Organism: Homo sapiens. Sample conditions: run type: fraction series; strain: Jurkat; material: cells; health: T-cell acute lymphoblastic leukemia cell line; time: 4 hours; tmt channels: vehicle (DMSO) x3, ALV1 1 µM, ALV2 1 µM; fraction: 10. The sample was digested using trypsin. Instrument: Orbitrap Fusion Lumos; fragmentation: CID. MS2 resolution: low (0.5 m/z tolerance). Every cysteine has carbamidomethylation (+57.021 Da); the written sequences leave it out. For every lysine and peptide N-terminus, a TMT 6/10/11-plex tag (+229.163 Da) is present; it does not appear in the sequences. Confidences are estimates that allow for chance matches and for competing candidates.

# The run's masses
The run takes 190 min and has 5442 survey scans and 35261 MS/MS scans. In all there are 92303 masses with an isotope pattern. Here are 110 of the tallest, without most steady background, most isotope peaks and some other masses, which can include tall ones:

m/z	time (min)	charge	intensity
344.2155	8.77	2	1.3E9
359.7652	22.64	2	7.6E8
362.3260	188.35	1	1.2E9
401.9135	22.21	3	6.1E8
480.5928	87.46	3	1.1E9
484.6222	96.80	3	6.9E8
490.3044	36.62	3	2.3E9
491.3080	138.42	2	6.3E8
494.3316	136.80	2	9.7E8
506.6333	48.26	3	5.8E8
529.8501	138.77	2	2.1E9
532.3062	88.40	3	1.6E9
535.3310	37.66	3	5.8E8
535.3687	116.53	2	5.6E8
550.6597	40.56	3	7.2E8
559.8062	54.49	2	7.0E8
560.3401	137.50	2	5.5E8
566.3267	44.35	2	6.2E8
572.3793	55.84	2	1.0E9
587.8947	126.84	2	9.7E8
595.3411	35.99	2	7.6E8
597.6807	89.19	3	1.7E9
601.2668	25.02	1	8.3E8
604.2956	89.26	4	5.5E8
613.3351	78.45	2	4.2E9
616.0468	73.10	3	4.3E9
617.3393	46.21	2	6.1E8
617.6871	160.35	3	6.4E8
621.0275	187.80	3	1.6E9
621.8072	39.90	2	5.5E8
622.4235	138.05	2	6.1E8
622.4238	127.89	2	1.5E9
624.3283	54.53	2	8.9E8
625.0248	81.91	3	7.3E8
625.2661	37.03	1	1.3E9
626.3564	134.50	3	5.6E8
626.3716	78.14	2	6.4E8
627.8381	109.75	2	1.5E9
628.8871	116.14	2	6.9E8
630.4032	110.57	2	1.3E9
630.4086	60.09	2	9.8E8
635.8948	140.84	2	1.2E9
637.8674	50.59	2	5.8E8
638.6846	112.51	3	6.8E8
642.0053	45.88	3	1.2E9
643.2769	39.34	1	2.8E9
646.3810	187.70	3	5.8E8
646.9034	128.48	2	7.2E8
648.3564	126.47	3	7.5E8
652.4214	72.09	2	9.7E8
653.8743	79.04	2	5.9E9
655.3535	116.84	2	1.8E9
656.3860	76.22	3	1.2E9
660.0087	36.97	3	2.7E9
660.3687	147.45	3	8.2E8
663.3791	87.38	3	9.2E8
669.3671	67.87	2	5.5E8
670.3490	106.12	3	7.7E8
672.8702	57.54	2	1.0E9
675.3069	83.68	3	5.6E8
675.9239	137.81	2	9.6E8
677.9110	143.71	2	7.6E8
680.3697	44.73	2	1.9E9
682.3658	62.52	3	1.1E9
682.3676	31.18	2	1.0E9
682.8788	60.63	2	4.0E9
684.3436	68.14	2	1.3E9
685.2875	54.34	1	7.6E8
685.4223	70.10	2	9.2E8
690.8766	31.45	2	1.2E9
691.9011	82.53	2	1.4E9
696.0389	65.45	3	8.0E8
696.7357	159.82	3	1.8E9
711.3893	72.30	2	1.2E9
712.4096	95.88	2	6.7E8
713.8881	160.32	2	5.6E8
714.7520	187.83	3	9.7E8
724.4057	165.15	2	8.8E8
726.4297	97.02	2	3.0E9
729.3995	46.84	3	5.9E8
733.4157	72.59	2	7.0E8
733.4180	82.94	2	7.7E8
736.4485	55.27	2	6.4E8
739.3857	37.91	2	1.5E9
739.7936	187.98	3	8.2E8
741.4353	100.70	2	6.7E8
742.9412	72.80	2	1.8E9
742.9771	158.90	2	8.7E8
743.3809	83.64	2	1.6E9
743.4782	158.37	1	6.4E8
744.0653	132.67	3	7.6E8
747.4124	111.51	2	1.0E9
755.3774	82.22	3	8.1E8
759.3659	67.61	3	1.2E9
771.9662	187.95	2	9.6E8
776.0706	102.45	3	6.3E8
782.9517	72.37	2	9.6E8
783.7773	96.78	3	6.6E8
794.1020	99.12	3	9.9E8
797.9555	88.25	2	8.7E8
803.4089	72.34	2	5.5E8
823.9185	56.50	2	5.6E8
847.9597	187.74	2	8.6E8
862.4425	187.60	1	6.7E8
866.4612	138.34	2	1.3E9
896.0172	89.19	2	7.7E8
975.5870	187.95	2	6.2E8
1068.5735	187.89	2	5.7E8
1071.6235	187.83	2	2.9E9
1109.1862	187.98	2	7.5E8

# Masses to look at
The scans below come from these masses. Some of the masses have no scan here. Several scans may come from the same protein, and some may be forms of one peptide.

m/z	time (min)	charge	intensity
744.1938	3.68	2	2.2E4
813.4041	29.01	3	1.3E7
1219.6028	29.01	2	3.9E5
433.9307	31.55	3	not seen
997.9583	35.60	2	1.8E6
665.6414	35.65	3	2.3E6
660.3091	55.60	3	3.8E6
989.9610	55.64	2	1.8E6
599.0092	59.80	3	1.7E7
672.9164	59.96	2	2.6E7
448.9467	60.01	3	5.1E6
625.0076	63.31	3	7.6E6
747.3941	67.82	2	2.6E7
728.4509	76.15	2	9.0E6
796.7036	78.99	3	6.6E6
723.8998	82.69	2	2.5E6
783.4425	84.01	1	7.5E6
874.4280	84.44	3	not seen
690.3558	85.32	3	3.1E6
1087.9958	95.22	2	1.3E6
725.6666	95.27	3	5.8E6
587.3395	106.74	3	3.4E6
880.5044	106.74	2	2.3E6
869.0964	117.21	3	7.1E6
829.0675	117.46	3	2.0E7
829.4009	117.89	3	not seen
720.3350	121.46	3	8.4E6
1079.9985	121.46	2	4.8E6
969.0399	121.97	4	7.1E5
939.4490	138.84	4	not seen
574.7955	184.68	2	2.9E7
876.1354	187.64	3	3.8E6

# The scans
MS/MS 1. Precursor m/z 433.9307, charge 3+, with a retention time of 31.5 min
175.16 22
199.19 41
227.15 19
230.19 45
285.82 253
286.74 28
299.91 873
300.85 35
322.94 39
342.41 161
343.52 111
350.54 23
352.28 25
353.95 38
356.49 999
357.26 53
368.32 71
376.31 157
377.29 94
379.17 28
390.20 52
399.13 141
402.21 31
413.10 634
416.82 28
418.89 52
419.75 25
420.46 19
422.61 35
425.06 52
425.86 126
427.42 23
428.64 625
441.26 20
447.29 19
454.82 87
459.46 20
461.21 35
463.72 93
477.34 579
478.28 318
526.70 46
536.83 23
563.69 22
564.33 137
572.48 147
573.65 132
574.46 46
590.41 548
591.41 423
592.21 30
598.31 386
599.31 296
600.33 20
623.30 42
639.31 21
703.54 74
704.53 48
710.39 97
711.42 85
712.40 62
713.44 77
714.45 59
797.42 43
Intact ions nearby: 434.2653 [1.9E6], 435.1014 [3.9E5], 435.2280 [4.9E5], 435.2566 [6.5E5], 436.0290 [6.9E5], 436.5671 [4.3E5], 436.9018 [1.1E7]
Ions assigned: none
Proposed sequence: none found

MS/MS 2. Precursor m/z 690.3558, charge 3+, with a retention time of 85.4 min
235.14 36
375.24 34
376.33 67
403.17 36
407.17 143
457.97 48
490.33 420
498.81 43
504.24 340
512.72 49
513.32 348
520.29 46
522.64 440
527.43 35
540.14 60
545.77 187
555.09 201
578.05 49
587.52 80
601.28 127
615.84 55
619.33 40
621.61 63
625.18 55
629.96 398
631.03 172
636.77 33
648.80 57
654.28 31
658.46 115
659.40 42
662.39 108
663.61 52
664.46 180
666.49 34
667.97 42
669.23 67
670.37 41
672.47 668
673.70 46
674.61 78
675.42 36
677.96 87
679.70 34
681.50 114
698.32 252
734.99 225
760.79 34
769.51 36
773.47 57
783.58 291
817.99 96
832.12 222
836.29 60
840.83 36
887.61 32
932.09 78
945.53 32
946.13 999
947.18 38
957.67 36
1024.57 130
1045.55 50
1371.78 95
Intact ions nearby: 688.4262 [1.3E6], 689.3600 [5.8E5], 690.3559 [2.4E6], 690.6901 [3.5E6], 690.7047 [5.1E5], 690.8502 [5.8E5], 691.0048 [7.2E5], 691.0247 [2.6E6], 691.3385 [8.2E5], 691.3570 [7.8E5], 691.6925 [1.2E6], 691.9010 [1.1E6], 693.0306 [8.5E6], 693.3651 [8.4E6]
Ions assigned: 407.17 y(3)+ +PMC; 504.24 y(4)+ +P; 601.28 y(5)+ +P; 698.32 y(6)+ +P; 1045.55 y(9)+ +PHL; 648.80 y(11)++ +NH; 773.47 b(5)+; 887.61 b(6)+ +N; 1024.57 b(7)+ +H; 629.96 b(9)++ +PH; 1371.78 b(10)+ +L; 734.99 b(11)++ +P; 490.33 b(11)+++; 783.58 b(12)++ +P; 832.12 b(13)++ +P; 555.09 b(13)+++; 946.13 b(15)++ +PM
Proposed sequence: TVTIENHPHLPPPPMC [0.99]
Source protein: Ubiquitin-like-conjugating enzyme ATG3 (ATG3, Q9NT62)

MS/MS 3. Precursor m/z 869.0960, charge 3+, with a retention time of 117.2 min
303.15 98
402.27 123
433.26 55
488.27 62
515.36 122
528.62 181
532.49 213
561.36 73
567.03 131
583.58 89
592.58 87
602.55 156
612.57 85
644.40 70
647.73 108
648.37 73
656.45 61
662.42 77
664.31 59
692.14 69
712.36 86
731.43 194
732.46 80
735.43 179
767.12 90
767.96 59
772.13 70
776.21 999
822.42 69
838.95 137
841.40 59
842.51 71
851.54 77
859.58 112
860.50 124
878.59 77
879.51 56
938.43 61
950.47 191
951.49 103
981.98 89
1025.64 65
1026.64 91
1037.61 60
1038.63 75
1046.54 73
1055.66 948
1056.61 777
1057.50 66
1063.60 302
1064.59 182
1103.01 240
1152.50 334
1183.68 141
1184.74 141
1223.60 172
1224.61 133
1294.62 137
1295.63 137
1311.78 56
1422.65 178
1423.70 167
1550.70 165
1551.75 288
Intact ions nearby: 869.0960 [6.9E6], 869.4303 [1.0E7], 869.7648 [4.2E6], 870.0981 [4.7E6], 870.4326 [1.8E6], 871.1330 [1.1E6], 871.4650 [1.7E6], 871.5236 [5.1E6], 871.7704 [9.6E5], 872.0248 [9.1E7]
Ions assigned: 303.15 y(2)+ +QR; 402.27 y(3)+ +V; 515.36 y(4)+ +L; 644.40 y(5)+ +E; 731.43 y(6)+ +S; 859.58 y(7)+ +Q; 1055.66 y(9)+ +PV; 528.62 y(9)++; 1183.68 y(10)+ +Q; 592.58 y(10)++; 1311.78 y(11)+ +Q; 656.45 y(11)++; 692.14 y(12)++ +A; 772.13 y(13)++ +C; 664.31 b(4)+; 735.43 b(5)+ +A; 822.42 b(6)+ +S; 950.47 b(7)+ +Q; 1063.60 b(8)+ +L; 532.49 b(8)++; 1223.60 b(9)+ +C; 1294.62 b(10)+ +A; 1422.65 b(11)+ +Q; 1550.70 b(12)+ +Q; 776.21 b(12)++; 1103.01 b(18)++; 1152.50 b(19)++ +V; 841.40 y(7)-H2O+; 842.51 y(7)-NH3+; 1038.63 y(9)-NH3+; 583.58 y(10)-H2O++; 767.12 b(12)-H2O++; 732.46 y(6)+ isotope; 951.49 b(7)+ isotope; 1056.61 y(9)+ isotope; 1064.59 b(8)+ isotope; 1224.61 b(9)+ isotope; 1295.63 b(10)+ isotope; 1423.70 b(11)+ isotope
Proposed sequence: MGDMASQLCAQQPVQSELVQR [0.99]
Source protein: SLIT-ROBO Rho GTPase-activating protein 2 (SRGAP2, O75044) (or a close relative)

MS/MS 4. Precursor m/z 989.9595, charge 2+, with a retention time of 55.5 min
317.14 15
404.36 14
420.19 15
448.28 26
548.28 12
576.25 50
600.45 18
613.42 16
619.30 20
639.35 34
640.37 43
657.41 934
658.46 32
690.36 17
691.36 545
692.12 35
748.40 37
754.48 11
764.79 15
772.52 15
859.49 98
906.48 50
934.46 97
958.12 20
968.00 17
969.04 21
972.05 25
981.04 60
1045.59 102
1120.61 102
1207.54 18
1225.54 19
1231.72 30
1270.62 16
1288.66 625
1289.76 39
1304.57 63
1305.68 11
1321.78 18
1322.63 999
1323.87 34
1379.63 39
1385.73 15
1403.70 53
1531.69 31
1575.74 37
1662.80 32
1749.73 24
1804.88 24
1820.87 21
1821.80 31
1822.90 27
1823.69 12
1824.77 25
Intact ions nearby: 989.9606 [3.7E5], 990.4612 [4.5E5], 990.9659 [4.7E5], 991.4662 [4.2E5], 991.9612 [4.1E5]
Ions assigned: 404.36 y(4)+; 600.45 y(6)+ +PV; 657.41 y(7)+ +G; 859.49 y(9)+ +SD; 1045.59 y(11)+ +GE; 1231.72 y(12)+ +W; 1288.66 y(13)+ +G; 1403.70 y(14)+ +D; 1531.69 y(15)+ +Q; 1662.80 y(16)+ +M; 448.28 b(2)+ +SM; 576.25 b(3)+ +Q; 691.36 b(4)+ +D; 748.40 b(5)+ +G; 934.46 b(6)+ +W; 1120.61 b(8)+ +GE; 1207.54 b(9)+ +S; 1322.63 b(10)+ +D; 1379.63 b(11)+ +G; 1575.74 b(13)+ +PV; 1804.88 b(16)+ +TGA; 639.35 y(7)-H2O+; 640.37 y(7)-NH3+; 1270.62 y(13)-H2O+; 1304.57 b(10)-H2O+; 906.48 a(6)+; 981.04 precursor-H2O++; 658.46 y(7)+ isotope; 1289.76 y(13)+ isotope
Proposed sequence: SMQDGWGESDGPVTGAR [0.99]
Source protein: Trinucleotide repeat-containing gene 6B protein (TNRC6B, Q9UPQ9)

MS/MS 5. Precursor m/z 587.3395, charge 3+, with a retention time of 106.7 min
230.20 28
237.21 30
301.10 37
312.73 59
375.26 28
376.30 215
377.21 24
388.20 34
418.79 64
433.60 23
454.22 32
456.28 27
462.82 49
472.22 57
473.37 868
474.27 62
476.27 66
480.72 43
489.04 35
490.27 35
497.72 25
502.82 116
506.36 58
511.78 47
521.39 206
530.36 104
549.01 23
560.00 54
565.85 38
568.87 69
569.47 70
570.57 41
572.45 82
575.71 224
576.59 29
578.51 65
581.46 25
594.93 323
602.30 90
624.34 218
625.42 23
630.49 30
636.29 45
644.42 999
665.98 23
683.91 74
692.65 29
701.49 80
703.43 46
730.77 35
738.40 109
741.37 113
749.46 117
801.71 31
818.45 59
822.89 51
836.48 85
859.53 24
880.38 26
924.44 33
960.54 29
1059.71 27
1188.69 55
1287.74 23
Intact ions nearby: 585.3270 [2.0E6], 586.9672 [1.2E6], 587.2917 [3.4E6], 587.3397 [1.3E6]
Ions assigned: 376.30 y(1)+ +K; 473.37 y(2)+ +P; 572.45 y(3)+ +V; 701.49 y(4)+ +E; 859.53 b(5)+; 960.54 b(6)+ +T; 1059.71 b(7)+ +V; 530.36 b(7)++; 1188.69 b(8)+ +E; 594.93 b(8)++; 1287.74 b(9)+ +V; 644.42 b(9)++; 521.39 b(7)-H2O++; 377.21 y(1)+ isotope; 474.27 y(2)+ isotope
Proposed sequence: LICNETVEVPK [0.99]
Source protein: Kinesin-like protein KIF20B (KIF20B, Q96Q89)

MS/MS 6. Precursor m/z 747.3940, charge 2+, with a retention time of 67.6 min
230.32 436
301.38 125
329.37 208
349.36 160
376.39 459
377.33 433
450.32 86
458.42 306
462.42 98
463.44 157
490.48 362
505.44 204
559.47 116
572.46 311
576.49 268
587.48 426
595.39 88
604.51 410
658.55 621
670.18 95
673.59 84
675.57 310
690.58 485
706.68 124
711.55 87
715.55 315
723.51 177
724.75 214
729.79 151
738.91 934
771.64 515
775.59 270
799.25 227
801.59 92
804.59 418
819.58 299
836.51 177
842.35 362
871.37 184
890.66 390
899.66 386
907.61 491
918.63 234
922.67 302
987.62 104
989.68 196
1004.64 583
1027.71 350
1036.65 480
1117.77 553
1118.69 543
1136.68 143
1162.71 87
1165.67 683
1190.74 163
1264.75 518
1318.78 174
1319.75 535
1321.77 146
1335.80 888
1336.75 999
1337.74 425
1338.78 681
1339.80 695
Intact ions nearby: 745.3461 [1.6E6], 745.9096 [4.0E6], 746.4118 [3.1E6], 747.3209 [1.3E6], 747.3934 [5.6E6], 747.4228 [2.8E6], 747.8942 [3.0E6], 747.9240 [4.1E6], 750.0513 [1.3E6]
Ions assigned: 595.39 y(4)+; 723.51 y(5)+ +Q; 836.51 y(6)+ +I; 907.61 y(7)+ +A; 1036.65 y(8)+ +E; 1165.67 y(9)+ +E; 329.37 b(1)+ +V; 458.42 b(2)+ +E; 587.48 b(3)+ +E; 658.55 b(4)+ +A; 771.64 b(5)+ +I; 899.66 b(6)+ +Q; 1027.71 b(7)+ +Q; 1190.74 b(8)+ +Y; 1319.75 b(9)+ +E; 450.32 y(3)-NH3+; 819.58 y(6)-NH3+; 301.38 a(1)+; 559.47 a(3)+
Proposed sequence: VEEAIQQYER [0.99]
Source protein: Kinesin-like protein KIF20B (KIF20B, Q96Q89)

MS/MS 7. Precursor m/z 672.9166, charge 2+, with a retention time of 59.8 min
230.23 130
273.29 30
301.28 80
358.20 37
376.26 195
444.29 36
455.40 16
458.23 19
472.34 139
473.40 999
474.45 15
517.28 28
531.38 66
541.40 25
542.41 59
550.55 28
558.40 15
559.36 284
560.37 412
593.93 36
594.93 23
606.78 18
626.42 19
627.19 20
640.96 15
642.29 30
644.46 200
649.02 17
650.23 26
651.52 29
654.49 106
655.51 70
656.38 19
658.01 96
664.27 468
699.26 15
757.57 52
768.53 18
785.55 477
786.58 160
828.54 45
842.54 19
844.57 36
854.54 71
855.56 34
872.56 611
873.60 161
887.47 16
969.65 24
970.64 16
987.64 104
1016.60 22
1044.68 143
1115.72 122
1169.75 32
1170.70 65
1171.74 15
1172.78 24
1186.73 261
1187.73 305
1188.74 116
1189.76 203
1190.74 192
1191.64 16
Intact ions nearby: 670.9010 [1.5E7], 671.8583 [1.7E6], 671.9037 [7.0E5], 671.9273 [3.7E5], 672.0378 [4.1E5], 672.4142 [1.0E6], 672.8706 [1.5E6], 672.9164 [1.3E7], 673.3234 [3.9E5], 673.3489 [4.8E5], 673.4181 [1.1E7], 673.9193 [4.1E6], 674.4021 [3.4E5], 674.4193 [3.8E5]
Ions assigned: 376.26 y(1)+ +K; 473.40 y(2)+ +P; 560.37 y(3)+ +S; 786.58 y(5)+ +LL; 873.60 y(6)+ +S; 987.64 y(7)+ +N; 1044.68 y(8)+ +G; 301.28 b(1)+ +A; 358.20 b(2)+ +G; 472.34 b(3)+ +N; 559.36 b(4)+ +S; 785.55 b(6)+ +LL; 872.56 b(7)+ +S; 541.40 b(4)-H2O+; 654.49 b(5)-H2O+; 854.54 b(7)-H2O+; 273.29 a(1)+; 444.29 a(3)+; 531.38 a(4)+; 644.46 a(5)+; 757.57 a(6)+; 844.57 a(7)+; 664.27 precursor-H2O++; 474.45 y(2)+ isotope
Proposed sequence: AGNSLLSPK [0.99]
Source protein: Guanine nucleotide exchange factor VAV3 (VAV3, Q9UKW4)

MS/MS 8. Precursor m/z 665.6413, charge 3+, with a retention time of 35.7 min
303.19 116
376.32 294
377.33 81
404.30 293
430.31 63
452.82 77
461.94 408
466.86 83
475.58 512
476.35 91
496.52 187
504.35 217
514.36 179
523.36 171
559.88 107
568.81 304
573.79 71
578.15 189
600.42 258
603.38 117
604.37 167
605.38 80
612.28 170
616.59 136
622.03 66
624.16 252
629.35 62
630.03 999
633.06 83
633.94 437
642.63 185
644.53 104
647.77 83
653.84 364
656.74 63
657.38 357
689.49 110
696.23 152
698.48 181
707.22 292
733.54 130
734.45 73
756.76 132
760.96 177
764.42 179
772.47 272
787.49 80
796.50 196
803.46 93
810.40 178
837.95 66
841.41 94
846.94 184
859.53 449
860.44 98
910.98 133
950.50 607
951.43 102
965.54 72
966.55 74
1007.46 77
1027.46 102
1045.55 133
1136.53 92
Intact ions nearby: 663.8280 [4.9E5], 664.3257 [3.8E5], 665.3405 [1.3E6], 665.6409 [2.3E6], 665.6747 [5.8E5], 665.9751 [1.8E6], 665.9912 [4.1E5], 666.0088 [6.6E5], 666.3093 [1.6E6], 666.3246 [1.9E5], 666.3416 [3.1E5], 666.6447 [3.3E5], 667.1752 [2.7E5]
Relative to scan 4, this peptide measures about 16.00 Da heavier. The peaks in common include that scan's y(4)+, y(6)+, y(7)+, y(9)+ and y(11)+. Moved by the same mass: that scan's b(5)+ to 764.42, b(6)+ to 950.50, b(8)+ to 1136.53.
Ions assigned: 303.19 y(3)+ +GAR; 404.30 y(4)+ +T; 600.42 y(6)+ +PV; 657.38 y(7)+ +G; 772.47 y(8)+ +D; 859.53 y(9)+ +S; 430.31 y(9)++; 1045.55 y(11)+ +GE; 523.36 y(11)++; 616.59 y(12)++ +W; 764.42 b(5)+; 950.50 b(6)+ +W; 1007.46 b(7)+ +G; 1136.53 b(8)+ +E; 568.81 b(8)++; 612.28 b(9)++ +S; 698.48 b(11)++ +DG; 796.50 b(13)++ +PV; 846.94 b(14)++ +T; 910.98 b(16)++ +GA; 559.88 b(8)-H2O++; 603.38 b(9)-H2O++; 787.49 b(13)-H2O++; 837.95 b(14)-H2O++; 689.49 b(11)-H2O++ or b(4)-H2O+; 860.44 y(9)+ isotope; 951.43 b(6)+ isotope
Proposed sequence: SM[Oxidation]QDGWGESDGPVTGAR [0.99]
Source protein: Trinucleotide repeat-containing gene 6B protein (TNRC6B, Q9UPQ9)

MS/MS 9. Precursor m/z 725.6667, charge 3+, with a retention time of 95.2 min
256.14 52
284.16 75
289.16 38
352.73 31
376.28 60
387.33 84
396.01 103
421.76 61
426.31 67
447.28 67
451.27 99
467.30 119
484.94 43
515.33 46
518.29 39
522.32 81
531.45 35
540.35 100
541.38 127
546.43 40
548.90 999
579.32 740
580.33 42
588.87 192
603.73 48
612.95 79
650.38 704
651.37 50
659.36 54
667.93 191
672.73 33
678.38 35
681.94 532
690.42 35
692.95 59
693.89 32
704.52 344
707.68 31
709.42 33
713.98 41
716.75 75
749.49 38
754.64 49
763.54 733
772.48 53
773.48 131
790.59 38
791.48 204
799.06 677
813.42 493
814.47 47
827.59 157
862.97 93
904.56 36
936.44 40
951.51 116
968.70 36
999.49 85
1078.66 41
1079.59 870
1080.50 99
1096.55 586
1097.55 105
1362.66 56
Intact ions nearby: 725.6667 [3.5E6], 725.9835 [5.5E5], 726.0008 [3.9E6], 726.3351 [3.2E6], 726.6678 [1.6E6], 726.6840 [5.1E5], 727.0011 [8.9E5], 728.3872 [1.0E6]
Ions assigned: 451.27 y(3)+ +M[Oxidation]ER; 522.32 y(4)+ +A; 579.32 y(5)+ +G; 650.38 y(6)+ +A; 813.42 y(7)+ +Y; 999.49 y(8)+ +W; 1096.55 y(9)+ +P; 548.90 y(9)++; 612.95 y(10)++ +Q; 692.95 y(11)++ +C; 426.31 b(2)+ +PV; 541.38 b(3)+ +D; 704.52 b(4)+ +Y; 791.48 b(5)+ +S; 951.51 b(6)+ +C; 1079.59 b(7)+ +Q; 588.87 b(8)++ +P; 1362.66 b(9)+ +W; 681.94 b(9)++; 763.54 b(10)++ +Y; 799.06 b(11)++ +A; 827.59 b(12)++ +G; 862.97 b(13)++ +A; 936.44 b(14)++ +M[Oxidation]; 773.48 b(5)-H2O+; 580.33 y(5)+ isotope; 651.37 y(6)+ isotope; 814.47 y(7)+ isotope; 1080.50 b(7)+ isotope; 1097.55 y(9)+ isotope
Proposed sequence: PVDYSCQPWYAGAM[Oxidation]ER [0.99]
Source protein: Guanine nucleotide exchange factor VAV3 (VAV3, Q9UKW4)

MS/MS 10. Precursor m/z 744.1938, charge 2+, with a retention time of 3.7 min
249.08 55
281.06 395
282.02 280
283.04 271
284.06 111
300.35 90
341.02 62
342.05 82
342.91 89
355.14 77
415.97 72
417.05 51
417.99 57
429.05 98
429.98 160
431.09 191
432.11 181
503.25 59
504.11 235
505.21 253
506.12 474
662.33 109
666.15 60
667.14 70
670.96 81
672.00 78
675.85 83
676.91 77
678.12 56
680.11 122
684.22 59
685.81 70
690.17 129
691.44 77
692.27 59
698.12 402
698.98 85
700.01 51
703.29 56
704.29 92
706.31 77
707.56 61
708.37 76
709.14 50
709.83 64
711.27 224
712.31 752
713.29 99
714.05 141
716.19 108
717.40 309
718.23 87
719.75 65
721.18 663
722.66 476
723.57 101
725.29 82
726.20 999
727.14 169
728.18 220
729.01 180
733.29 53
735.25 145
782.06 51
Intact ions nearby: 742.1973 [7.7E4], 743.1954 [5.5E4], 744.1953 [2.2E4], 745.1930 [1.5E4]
Ions assigned: none
Proposed sequence: unknown

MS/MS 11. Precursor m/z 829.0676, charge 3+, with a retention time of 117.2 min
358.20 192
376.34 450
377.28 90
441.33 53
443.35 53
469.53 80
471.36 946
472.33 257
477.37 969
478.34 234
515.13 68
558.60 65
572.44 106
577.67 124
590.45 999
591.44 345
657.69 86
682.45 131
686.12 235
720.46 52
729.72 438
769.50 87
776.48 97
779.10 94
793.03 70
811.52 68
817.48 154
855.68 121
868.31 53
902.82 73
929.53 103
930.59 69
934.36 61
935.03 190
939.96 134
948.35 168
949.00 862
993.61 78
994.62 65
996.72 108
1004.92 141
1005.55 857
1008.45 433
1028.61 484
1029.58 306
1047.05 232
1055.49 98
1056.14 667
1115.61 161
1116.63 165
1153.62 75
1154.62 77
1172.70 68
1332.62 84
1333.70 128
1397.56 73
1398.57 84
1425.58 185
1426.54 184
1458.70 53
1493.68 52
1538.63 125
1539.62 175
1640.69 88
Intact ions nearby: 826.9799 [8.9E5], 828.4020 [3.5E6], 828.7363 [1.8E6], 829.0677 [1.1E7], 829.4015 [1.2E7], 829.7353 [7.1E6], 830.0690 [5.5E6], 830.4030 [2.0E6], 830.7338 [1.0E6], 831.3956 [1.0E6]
Ions assigned: 376.34 y(1)+ +K; 477.37 y(2)+ +T; 590.45 y(3)+ +L; 776.48 y(4)+ +W; 993.61 y(6)+ +CG; 1153.62 y(7)+ +C; 686.12 y(9)++ +GC; 729.72 y(10)++ +S; 779.10 y(11)++ +V; 358.20 b(1)+ +Q; 471.36 b(2)+ +I; 682.45 b(4)+ +PN; 769.50 b(5)+ +S; 929.53 b(6)+ +C; 1028.61 b(7)+ +V; 1115.61 b(8)+ +S; 558.60 b(8)++; 1172.70 b(9)+ +G; 1332.62 b(10)+ +C; 855.68 b(13)++ +CCG; 948.35 b(14)++ +W; 1004.92 b(15)++ +L; 572.44 y(3)-H2O+; 720.46 y(10)-H2O++; 1154.62 b(9)-H2O+; 443.35 a(2)+; 1055.49 b(16)++ or y(16)-H2O++; 377.28 y(1)+ isotope; 472.33 b(2)+ isotope; 478.34 y(2)+ isotope; 591.44 y(3)+ isotope; 930.59 b(6)+ isotope; 1029.58 b(7)+ isotope
Proposed sequence: QIPNSCVSGCCCGWLTK [0.99]
Source protein: DDB1- and CUL4-associated factor 16 (DCAF16, Q9NXF7)

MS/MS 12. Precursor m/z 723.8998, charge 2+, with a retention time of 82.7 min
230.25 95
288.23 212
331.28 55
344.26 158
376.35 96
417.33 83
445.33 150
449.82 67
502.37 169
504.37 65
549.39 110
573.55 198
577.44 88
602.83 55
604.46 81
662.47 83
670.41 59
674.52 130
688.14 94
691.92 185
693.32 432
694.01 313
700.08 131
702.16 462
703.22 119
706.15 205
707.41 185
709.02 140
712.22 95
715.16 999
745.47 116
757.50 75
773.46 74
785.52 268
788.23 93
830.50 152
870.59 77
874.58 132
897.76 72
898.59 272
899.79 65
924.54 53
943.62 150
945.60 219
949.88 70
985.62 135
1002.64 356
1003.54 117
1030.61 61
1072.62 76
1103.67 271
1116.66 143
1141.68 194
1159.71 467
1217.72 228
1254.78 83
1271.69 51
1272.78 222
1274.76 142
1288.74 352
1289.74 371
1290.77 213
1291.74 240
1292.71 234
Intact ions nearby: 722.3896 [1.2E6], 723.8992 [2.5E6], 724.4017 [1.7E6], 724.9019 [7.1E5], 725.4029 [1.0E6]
Ions assigned: 288.23 y(2)+ +LR; 549.39 y(5)+ +SSS; 662.47 y(6)+ +L; 945.60 y(8)+ +PW; 1002.64 y(9)+ +G; 1103.67 y(10)+ +T; 344.26 b(1)+ +N; 445.33 b(2)+ +T; 502.37 b(3)+ +G; 785.52 b(5)+ +PW; 898.59 b(6)+ +L; 985.62 b(7)+ +S; 1072.62 b(8)+ +S; 1159.71 b(9)+ +S; 1272.78 b(10)+ +L; 830.50 y(7)-H2O+; 1141.68 b(9)-H2O+; 1254.78 b(10)-H2O+; 417.33 a(2)+; 757.50 a(5)+; 870.59 a(6)+; 715.16 precursor-H2O++; 1003.54 y(9)+ isotope
Proposed sequence: NTGPWLSSSLR [0.99]
Source protein: E3 ubiquitin-protein ligase MARCHF7 (MARCHF7, Q9H992)

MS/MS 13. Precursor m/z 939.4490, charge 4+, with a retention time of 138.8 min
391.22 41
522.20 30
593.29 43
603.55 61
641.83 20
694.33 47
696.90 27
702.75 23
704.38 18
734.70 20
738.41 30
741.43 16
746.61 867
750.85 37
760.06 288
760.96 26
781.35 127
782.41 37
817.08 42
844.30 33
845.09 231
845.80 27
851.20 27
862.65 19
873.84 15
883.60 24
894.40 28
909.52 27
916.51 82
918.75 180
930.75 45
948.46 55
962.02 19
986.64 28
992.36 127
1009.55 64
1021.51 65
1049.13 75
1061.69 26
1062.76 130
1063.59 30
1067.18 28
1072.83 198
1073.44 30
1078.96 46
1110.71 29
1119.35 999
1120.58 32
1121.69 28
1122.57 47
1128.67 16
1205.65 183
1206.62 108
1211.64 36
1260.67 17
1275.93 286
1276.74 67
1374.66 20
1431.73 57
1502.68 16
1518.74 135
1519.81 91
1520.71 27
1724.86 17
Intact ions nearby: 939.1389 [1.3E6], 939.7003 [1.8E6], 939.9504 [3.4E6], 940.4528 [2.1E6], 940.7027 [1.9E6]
Ions assigned: 391.22 y(3)+ +SER; 522.20 y(4)+ +M; 593.29 y(5)+ +A; 694.33 y(6)+ +T; 781.35 y(7)+ +S; 894.40 y(8)+ +I; 1009.55 y(9)+ +D; 1205.65 y(11)+ +PV; 603.55 y(11)++; 1518.74 y(14)+ +PSE; 760.06 y(14)++; 738.41 b(9)++; 845.09 b(11)++ +NV; 918.75 b(12)++ +F; 1062.76 b(15)++ +SSN; 1119.35 b(16)++ +L; 746.61 b(16)+++; 1275.93 b(19)++ +PSE; 992.36 y(9)-NH3+; 782.41 y(7)+ isotope; 1206.62 y(11)+ isotope; 1519.81 y(14)+ isotope
Proposed sequence: NGEENKDDDNVFSSNLPSEPVDISTAMSER [0.99]
Source protein: Protein SON (SON, P18583)

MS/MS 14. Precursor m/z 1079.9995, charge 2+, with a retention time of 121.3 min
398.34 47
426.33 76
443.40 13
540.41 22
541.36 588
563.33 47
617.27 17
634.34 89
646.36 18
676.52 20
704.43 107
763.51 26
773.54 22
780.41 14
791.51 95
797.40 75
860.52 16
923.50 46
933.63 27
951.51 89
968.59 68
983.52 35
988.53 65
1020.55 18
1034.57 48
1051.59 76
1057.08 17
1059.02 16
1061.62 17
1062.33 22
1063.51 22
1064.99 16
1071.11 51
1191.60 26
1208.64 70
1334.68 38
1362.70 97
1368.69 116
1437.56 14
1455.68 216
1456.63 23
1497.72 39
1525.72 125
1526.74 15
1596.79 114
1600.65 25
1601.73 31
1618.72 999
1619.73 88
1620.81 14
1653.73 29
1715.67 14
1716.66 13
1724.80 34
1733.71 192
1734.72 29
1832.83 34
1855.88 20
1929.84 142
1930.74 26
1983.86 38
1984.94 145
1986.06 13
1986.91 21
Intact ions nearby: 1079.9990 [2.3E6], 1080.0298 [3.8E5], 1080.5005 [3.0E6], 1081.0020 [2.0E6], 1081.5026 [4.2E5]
Compared with scan 9, the neutral mass is about 15.99 Da lighter. The peaks in common include that scan's b(2)+, b(3)+, b(4)+, b(5)+, b(6)+ and b(9)+. Shifted by that mass: scan 9's y(5)+ to 563.33, y(6)+ to 634.34, y(7)+ to 797.40, y(8)+ to 983.52.
Ions assigned: 563.33 y(5)+; 634.34 y(6)+ +A; 797.40 y(7)+ +Y; 983.52 y(8)+ +W; 1208.64 y(10)+ +QP; 1368.69 y(11)+ +C; 1455.68 y(12)+ +S; 1618.72 y(13)+ +Y; 1733.71 y(14)+ +D; 1832.83 y(15)+ +V; 426.33 b(2)+ +PV; 541.36 b(3)+ +D; 704.43 b(4)+ +Y; 791.51 b(5)+ +S; 951.51 b(6)+ +C; 1362.70 b(9)+ +QPW; 1525.72 b(10)+ +Y; 1596.79 b(11)+ +A; 1653.73 b(12)+ +G; 1724.80 b(13)+ +A; 1855.88 b(14)+ +M; 1984.94 b(15)+ +E; 617.27 y(6)-NH3+; 780.41 y(7)-NH3+; 1063.51 y(9)-NH3+; 1191.60 y(10)-NH3+; 1600.65 y(13)-H2O+; 1601.73 y(13)-NH3+; 773.54 b(5)-H2O+; 933.63 b(6)-H2O+; 1061.62 b(7)-H2O+; 398.34 a(2)+; 676.52 a(4)+; 763.51 a(5)+; 923.50 a(6)+; 1051.59 a(7)+; 1334.68 a(9)+; 1497.72 a(10)+; 1071.11 precursor-H2O++; 1456.63 y(12)+ isotope; 1526.74 b(10)+ isotope; 1619.73 y(13)+ isotope; 1734.72 y(14)+ isotope; 1986.06 b(15)+ isotope
Proposed sequence: PVDYSCQPWYAGAMER [0.99]
Source protein: Guanine nucleotide exchange factor VAV3 (VAV3, Q9UKW4)

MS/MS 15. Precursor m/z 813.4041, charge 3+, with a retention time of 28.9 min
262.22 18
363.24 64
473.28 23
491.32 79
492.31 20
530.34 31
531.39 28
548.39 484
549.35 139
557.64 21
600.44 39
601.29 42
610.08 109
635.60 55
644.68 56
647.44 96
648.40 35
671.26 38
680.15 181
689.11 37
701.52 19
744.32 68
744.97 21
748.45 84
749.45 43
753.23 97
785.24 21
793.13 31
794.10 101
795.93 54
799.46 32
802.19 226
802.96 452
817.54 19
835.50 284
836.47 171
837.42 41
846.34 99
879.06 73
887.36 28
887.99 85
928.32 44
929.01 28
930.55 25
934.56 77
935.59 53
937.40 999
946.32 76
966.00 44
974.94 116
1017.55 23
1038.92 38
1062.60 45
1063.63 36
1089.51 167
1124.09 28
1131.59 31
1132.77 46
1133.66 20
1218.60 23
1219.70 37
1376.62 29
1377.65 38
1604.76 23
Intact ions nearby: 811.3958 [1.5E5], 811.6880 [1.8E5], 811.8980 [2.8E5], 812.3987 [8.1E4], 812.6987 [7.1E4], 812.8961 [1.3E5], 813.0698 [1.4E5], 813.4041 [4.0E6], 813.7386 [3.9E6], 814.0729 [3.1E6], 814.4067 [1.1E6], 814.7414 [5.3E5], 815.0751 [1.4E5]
Ions assigned: 262.22 y(2)+ +SR; 363.24 y(3)+ +T; 491.32 y(4)+ +Q; 548.39 y(5)+ +G; 647.44 y(6)+ +V; 748.45 y(7)+ +T; 835.50 y(8)+ +S; 934.56 y(9)+ +V; 1062.60 y(10)+ +Q; 1133.66 y(11)+ +A; 600.44 b(4)+; 701.52 b(5)+ +T; 930.55 b(7)+ +DN; 1017.55 b(8)+ +S; 1131.59 b(9)+ +N; 1218.60 b(10)+ +S; 610.08 b(10)++; 1376.62 b(12)+ +SA; 689.11 b(12)++; 753.23 b(13)++ +Q; 846.34 b(15)++ +VS; 974.94 b(18)++ +TVG; 1089.51 b(20)++ +QT; 1132.77 b(21)++ +S; 473.28 y(4)-H2O+; 530.34 y(5)-H2O+; 680.15 b(12)-H2O++; 937.40 b(17)-H2O++; 492.31 y(4)+ isotope; 549.35 y(5)+ isotope; 648.40 y(6)+ isotope; 749.45 y(7)+ isotope; 836.47 y(8)+ isotope; 935.59 y(9)+ isotope; 1063.63 y(10)+ isotope
Proposed sequence: GALETDNSNSSAQVSTVGQTSR [0.99]
Source protein: Trinucleotide repeat-containing gene 6B protein (TNRC6B, Q9UPQ9)

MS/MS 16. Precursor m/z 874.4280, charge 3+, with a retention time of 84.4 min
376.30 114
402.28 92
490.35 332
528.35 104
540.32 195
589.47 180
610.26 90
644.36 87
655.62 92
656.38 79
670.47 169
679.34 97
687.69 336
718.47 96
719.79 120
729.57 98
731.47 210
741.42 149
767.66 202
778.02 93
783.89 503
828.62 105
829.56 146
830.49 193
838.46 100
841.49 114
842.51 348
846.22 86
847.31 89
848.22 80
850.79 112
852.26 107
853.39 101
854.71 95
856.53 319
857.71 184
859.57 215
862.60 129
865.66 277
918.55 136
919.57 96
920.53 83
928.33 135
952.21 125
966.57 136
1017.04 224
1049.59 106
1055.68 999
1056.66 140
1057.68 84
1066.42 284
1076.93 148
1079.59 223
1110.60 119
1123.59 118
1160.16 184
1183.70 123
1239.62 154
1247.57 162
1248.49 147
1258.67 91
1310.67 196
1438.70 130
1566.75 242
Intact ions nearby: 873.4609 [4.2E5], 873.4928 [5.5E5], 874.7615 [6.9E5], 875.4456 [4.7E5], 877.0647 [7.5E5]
Compared with scan 3, the neutral mass is about 16.00 Da heavier. Recurring here: scan 3's y(3)+, y(5)+, y(6)+, y(7)+, y(9)+, y(9)++ and y(10)+. Shifted by that mass: scan 3's b(6)+ to 838.46, b(7)+ to 966.57, b(8)+ to 1079.59, b(9)+ to 1239.62, b(10)+ to 1310.67.
Ions assigned: 402.28 y(3)+ +VQR; 644.36 y(5)+ +EL; 731.47 y(6)+ +S; 859.57 y(7)+ +Q; 1055.68 y(9)+ +PV; 528.35 y(9)++; 1183.70 y(10)+ +Q; 828.62 y(14)++; 838.46 b(6)+; 966.57 b(7)+ +Q; 1079.59 b(8)+ +L; 1239.62 b(9)+ +C; 1310.67 b(10)+ +A; 1438.70 b(11)+ +Q; 1566.75 b(12)+ +Q; 783.89 b(12)++; 1110.60 b(18)++; 1160.16 b(19)++ +V; 841.49 y(7)-H2O+; 842.51 y(7)-NH3+; 1056.66 y(9)+ isotope
Proposed sequence: MGDM[Oxidation]ASQLCAQQPVQSELVQR [0.75]; M[Oxidation]GDMASQLCAQQPVQSELVQR [0.25]
The site of the modification is ambiguous.
Source protein: SLIT-ROBO Rho GTPase-activating protein 2 (SRGAP2, O75044) (or a close relative)

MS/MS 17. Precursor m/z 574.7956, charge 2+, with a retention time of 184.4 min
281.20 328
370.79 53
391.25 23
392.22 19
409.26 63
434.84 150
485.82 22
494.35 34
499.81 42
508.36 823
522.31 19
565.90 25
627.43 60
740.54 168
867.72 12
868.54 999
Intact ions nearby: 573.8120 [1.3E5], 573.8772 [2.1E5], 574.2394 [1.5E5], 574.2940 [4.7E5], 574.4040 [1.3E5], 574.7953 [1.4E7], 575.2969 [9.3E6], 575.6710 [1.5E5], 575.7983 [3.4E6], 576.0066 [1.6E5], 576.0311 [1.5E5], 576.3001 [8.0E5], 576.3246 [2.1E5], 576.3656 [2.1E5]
Ions assigned: 281.20 y(2)+ +FD; 409.26 y(3)+ +Q; 522.31 y(4)+ +L; 627.43 b(3)+ +YSF; 740.54 b(4)+ +L; 868.54 b(5)+ +Q; 391.25 y(3)-H2O+; 565.90 precursor-H2O++
Proposed sequence: YSFLQFD [0.98]
Source protein: Serine/threonine-protein phosphatase 2A catalytic subunit alpha isoform (PPP2CA, P67775) (or a close relative)

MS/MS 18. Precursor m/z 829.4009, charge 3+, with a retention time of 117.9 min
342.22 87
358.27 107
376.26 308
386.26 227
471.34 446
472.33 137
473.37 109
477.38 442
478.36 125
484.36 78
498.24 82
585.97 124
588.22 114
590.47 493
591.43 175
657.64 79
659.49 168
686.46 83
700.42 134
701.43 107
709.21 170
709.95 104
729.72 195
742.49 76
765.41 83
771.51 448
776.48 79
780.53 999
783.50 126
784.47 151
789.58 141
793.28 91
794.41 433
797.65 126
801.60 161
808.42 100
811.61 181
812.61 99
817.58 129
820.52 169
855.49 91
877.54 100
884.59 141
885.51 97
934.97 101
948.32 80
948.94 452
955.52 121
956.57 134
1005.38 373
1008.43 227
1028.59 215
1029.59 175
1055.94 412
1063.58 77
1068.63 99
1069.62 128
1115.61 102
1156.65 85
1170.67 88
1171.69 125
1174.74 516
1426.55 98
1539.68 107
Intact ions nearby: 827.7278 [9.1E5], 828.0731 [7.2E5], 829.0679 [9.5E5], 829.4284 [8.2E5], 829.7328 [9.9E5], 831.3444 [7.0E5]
Ions assigned: 376.26 y(1)+ +K; 477.38 y(2)+ +T; 590.47 y(3)+ +L; 776.48 y(4)+ +W; 657.64 y(8)++; 729.72 y(10)++ +SG; 1008.43 y(15)++; 358.27 b(1)+ +Q; 471.34 b(2)+ +I; 1028.59 b(7)+; 1115.61 b(8)+ +S; 855.49 b(13)++; 948.32 b(14)++ +W; 1005.38 b(15)++ +L; 1055.94 b(16)++ +T; 472.33 b(2)+ isotope; 478.36 y(2)+ isotope; 591.43 y(3)+ isotope; 1029.59 b(7)+ isotope
Proposed sequence: QIPNSCVSGCCCGWLTK with an M+1 precursor [0.75]; QIPN[Deamidated]SCVSGCCCGWLTK [0.20]
The extra dalton could be deamidation or an isotope peak.
Source protein: DDB1- and CUL4-associated factor 16 (DCAF16, Q9NXF7)

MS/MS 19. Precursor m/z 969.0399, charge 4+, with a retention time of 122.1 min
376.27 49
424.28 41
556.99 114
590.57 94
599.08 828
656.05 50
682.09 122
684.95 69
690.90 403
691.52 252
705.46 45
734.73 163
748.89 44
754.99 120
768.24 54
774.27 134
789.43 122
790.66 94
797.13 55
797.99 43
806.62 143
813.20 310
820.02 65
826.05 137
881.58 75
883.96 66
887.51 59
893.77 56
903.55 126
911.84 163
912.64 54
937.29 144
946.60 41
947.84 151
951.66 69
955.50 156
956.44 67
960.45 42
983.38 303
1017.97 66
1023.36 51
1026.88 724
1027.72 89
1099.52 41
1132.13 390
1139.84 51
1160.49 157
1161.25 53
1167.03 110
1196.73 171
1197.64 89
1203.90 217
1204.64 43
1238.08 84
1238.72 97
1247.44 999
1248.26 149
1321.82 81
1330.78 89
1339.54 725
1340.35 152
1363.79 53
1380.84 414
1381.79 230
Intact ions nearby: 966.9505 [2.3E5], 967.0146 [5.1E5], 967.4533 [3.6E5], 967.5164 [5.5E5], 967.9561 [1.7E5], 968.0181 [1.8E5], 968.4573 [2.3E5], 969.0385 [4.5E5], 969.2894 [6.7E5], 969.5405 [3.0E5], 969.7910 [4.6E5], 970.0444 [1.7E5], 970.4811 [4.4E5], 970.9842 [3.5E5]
Ions assigned: 376.27 y(1)+ +K; 789.43 y(6)+; 903.55 y(7)+ +N; 1099.52 y(9)+ +PV; 1196.73 y(10)+ +P; 599.08 y(10)++; 1380.84 y(12)+ +PS; 690.90 y(12)++; 734.73 y(13)++ +S; 806.62 y(15)++ +GS; 911.84 y(17)++ +PI; 955.50 y(18)++ +S; 556.99 b(6)++; 705.46 b(9)++ +PSL; 813.20 b(11)++ +SQ; 947.84 b(14)++ +PTA; 983.38 b(15)++ +A; 1026.88 b(16)++ +S; 1132.13 b(18)++ +PI; 1160.49 b(19)++ +G; 1203.90 b(20)++ +S; 1247.44 b(21)++ +S; 1339.54 b(23)++ +PS; 1363.79 y(12)-NH3+; 1197.64 y(10)+ isotope; 1381.79 y(12)+ isotope
Proposed sequence: VPEVTKPSLSQPTAASPIGSSPSPPVNGGNNAK [0.99]
Source protein: Trinucleotide repeat-containing gene 6B protein (TNRC6B, Q9UPQ9)

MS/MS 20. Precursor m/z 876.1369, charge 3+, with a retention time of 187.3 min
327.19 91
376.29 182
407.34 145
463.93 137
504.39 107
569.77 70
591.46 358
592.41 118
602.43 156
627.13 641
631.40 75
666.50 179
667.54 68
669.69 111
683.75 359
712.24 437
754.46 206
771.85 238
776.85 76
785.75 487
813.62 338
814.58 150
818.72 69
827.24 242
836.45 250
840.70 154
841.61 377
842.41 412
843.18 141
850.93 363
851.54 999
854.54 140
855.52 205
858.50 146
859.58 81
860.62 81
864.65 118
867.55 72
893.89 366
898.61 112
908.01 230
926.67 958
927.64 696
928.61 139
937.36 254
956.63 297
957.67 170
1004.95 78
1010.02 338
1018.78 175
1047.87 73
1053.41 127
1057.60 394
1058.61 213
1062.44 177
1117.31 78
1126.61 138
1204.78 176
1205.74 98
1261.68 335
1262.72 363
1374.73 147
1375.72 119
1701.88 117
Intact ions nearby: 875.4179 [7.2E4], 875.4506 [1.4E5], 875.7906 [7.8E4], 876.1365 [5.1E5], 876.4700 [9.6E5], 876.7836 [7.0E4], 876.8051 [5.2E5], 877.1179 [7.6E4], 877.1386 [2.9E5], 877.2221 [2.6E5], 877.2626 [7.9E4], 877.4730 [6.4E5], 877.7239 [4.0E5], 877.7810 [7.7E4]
Ions assigned: 376.29 y(1)+ +K; 504.39 y(2)+ +Q; 591.46 y(3)+ +S; 754.46 y(4)+ +Y; 841.61 y(5)+ +S; 956.63 y(6)+ +D; 1057.60 y(7)+ +T; 1204.78 y(8)+ +F; 1261.68 y(9)+ +G; 631.40 y(9)++; 1374.73 y(10)+ +L; 850.93 y(13)++ +PND; 666.50 b(4)+; 813.62 b(5)+ +F; 407.34 b(5)++; 926.67 b(6)+ +L; 463.93 b(6)++; 569.77 b(8)++ +PN; 627.13 b(9)++ +D; 683.75 b(10)++ +L; 712.24 b(11)++ +G; 785.75 b(12)++ +F; 836.45 b(13)++ +T; 893.89 b(14)++ +D; 937.36 b(15)++ +S; 1018.78 b(16)++ +Y; 1062.44 b(17)++ +S; 827.24 b(13)-H2O++; 1117.31 b(18)-H2O++; 898.61 y(14)-H2O++ or a(6)+; 592.41 y(3)+ isotope; 667.54 b(4)+ isotope; 814.58 b(5)+ isotope; 927.64 b(6)+ isotope; 957.67 y(6)+ isotope; 1058.61 y(7)+ isotope; 1205.74 y(8)+ isotope; 1375.72 y(10)+ isotope
Proposed sequence: VISHFLPNDLGFTDSYSQK [0.99]
Source protein: DDB1- and CUL4-associated factor 11 (DCAF11, Q8TEB1)

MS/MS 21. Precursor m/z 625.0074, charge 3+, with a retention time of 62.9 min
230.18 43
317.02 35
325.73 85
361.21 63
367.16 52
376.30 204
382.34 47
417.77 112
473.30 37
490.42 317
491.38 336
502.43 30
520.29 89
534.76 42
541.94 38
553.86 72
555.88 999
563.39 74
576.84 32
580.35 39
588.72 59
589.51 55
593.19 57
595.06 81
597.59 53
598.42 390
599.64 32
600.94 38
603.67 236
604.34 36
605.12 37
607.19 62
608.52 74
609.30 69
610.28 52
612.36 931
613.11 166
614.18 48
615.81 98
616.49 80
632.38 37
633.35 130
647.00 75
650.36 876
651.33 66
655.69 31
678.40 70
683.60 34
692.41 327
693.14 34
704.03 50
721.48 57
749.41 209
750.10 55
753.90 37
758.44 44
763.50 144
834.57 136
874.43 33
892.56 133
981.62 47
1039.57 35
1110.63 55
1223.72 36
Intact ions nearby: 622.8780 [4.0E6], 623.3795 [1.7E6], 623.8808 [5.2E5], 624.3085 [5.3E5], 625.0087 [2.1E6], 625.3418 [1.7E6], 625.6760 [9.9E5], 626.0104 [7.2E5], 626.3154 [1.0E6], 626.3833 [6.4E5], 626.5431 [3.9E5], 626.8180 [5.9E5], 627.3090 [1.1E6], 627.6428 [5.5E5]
Ions assigned: 376.30 y(1)+ +K; 490.42 y(2)+ +N; 650.36 y(3)+ +C; 763.50 y(4)+ +I; 382.34 y(4)++; 892.56 y(5)+ +E; 1039.57 y(6)+ +M[Oxidation]; 520.29 y(6)++; 576.84 y(7)++ +L; 753.90 y(11)++; 563.39 b(3)+ +HPV; 721.48 b(5)+ +SA; 361.21 b(5)++; 834.57 b(6)+ +L; 417.77 b(6)++; 981.62 b(7)+ +M[Oxidation]; 491.38 b(7)++; 1110.63 b(8)+ +E; 555.88 b(8)++; 692.41 b(10)++ +IC; 749.41 b(11)++ +N; 473.30 y(2)-NH3+; 633.35 y(3)-NH3+; 325.73 b(4)++ or y(3)++; 603.67 b(9)-H2O++ or y(8)-H2O++; 612.36 y(8)++ or b(9)++; 651.33 y(3)+ isotope
Proposed sequence: HPVSALM[Oxidation]EICNK [0.99]
Source protein: Protein SON (SON, P18583)

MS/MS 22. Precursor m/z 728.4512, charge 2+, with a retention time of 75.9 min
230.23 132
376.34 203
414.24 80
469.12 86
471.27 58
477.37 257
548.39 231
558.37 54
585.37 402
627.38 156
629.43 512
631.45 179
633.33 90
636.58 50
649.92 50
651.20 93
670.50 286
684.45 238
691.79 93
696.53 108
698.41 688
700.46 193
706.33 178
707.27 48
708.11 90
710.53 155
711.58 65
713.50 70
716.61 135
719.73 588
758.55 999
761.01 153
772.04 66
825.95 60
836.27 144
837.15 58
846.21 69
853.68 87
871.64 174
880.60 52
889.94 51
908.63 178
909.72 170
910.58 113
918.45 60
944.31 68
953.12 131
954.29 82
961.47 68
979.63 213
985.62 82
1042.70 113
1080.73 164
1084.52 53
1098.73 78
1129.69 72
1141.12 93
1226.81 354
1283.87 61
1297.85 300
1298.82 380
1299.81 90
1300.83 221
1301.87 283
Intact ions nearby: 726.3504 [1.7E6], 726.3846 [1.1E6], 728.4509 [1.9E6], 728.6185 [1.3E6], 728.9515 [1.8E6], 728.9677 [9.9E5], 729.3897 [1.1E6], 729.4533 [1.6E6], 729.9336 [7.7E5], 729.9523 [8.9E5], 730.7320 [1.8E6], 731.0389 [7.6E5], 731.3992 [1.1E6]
Ions assigned: 376.34 y(1)+ +K; 477.37 y(2)+ +T; 548.39 y(3)+ +A; 758.55 y(5)+ +PL; 871.64 y(6)+ +L; 985.62 y(7)+ +N; 1042.70 y(8)+ +G; 1129.69 y(9)+ +S; 414.24 b(2)+ +PS; 471.27 b(3)+ +G; 585.37 b(4)+ +N; 698.41 b(5)+ +L; 908.63 b(7)+ +PL; 979.63 b(8)+ +A; 1080.73 b(9)+ +T; 853.68 y(6)-H2O+; 961.47 b(8)-H2O+; 670.50 a(5)+; 880.60 a(7)+; 719.73 precursor-H2O++
Proposed sequence: PSGNLPLATK [0.99]
Source protein: NAD-dependent protein deacylase sirtuin-6 (SIRT6, Q8N6T7)

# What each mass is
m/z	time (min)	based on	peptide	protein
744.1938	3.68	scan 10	unassigned	-
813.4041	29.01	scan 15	GALETDNSNSSAQVSTVGQTSR	TNRC6B
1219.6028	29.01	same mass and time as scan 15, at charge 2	GALETDNSNSSAQVSTVGQTSR	TNRC6B
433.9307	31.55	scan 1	unassigned	-
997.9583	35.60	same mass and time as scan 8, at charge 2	SM[Oxidation]QDGWGESDGPVTGAR	TNRC6B
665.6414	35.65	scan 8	SM[Oxidation]QDGWGESDGPVTGAR	TNRC6B
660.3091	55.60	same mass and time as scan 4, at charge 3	SMQDGWGESDGPVTGAR	TNRC6B
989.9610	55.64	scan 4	SMQDGWGESDGPVTGAR	TNRC6B
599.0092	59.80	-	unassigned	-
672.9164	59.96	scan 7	AGNSLLSPK	VAV3
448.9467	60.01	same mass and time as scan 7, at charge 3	AGNSLLSPK	VAV3
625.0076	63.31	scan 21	HPVSALM[Oxidation]EICNK	SON
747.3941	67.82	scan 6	VEEAIQQYER	KIF20B
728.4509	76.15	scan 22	PSGNLPLATK	SIRT6
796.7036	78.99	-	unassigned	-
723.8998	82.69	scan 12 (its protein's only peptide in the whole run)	NTGPWLSSSLR	MARCHF7 (rests on one peptide)
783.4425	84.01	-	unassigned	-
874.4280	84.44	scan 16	MGDM[Oxidation]ASQLCAQQPVQSELVQR (site uncertain)	SRGAP2 (or a close relative)
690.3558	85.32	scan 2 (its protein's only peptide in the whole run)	TVTIENHPHLPPPPMC	ATG3 (rests on one peptide)
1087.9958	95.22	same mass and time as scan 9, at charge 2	PVDYSCQPWYAGAM[Oxidation]ER	VAV3
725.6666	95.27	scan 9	PVDYSCQPWYAGAM[Oxidation]ER	VAV3
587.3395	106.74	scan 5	LICNETVEVPK	KIF20B
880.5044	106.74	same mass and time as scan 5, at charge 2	LICNETVEVPK	KIF20B
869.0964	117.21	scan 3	MGDMASQLCAQQPVQSELVQR	SRGAP2 (or a close relative)
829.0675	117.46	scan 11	QIPNSCVSGCCCGWLTK	DCAF16
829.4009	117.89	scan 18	QIPNSCVSGCCCGWLTK with an M+1 precursor (uncertain)	DCAF16
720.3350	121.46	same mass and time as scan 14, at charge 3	PVDYSCQPWYAGAMER	VAV3
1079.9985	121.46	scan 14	PVDYSCQPWYAGAMER	VAV3
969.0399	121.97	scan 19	VPEVTKPSLSQPTAASPIGSSPSPPVNGGNNAK	TNRC6B
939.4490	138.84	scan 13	NGEENKDDDNVFSSNLPSEPVDISTAMSER	SON
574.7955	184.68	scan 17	YSFLQFD	PPP2CA (or a close relative)
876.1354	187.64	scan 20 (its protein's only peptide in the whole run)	VISHFLPNDLGFTDSYSQK	DCAF11 (rests on one peptide)

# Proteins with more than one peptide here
- Scans 4, 8, 15 and 19: 3 peptides of Trinucleotide repeat-containing gene 6B protein (TNRC6B, Q9UPQ9). These scans cover residues 39-71, 323-344 and 992-1008 of its 1833 residues.
- Scans 5 and 6: 2 peptides of Kinesin-like protein KIF20B (KIF20B, Q96Q89). These scans cover residues 811-821 and 1353-1362 of its 1820 residues.
- Scans 7, 9 and 14: 2 peptides of Guanine nucleotide exchange factor VAV3 (VAV3, Q9UKW4). These scans cover residues 664-679 and 780-788 of its 847 residues.
- Scans 13 and 21: 2 peptides of Protein SON (SON, P18583). These scans cover residues 2201-2230 and 2371-2382 of its 2426 residues.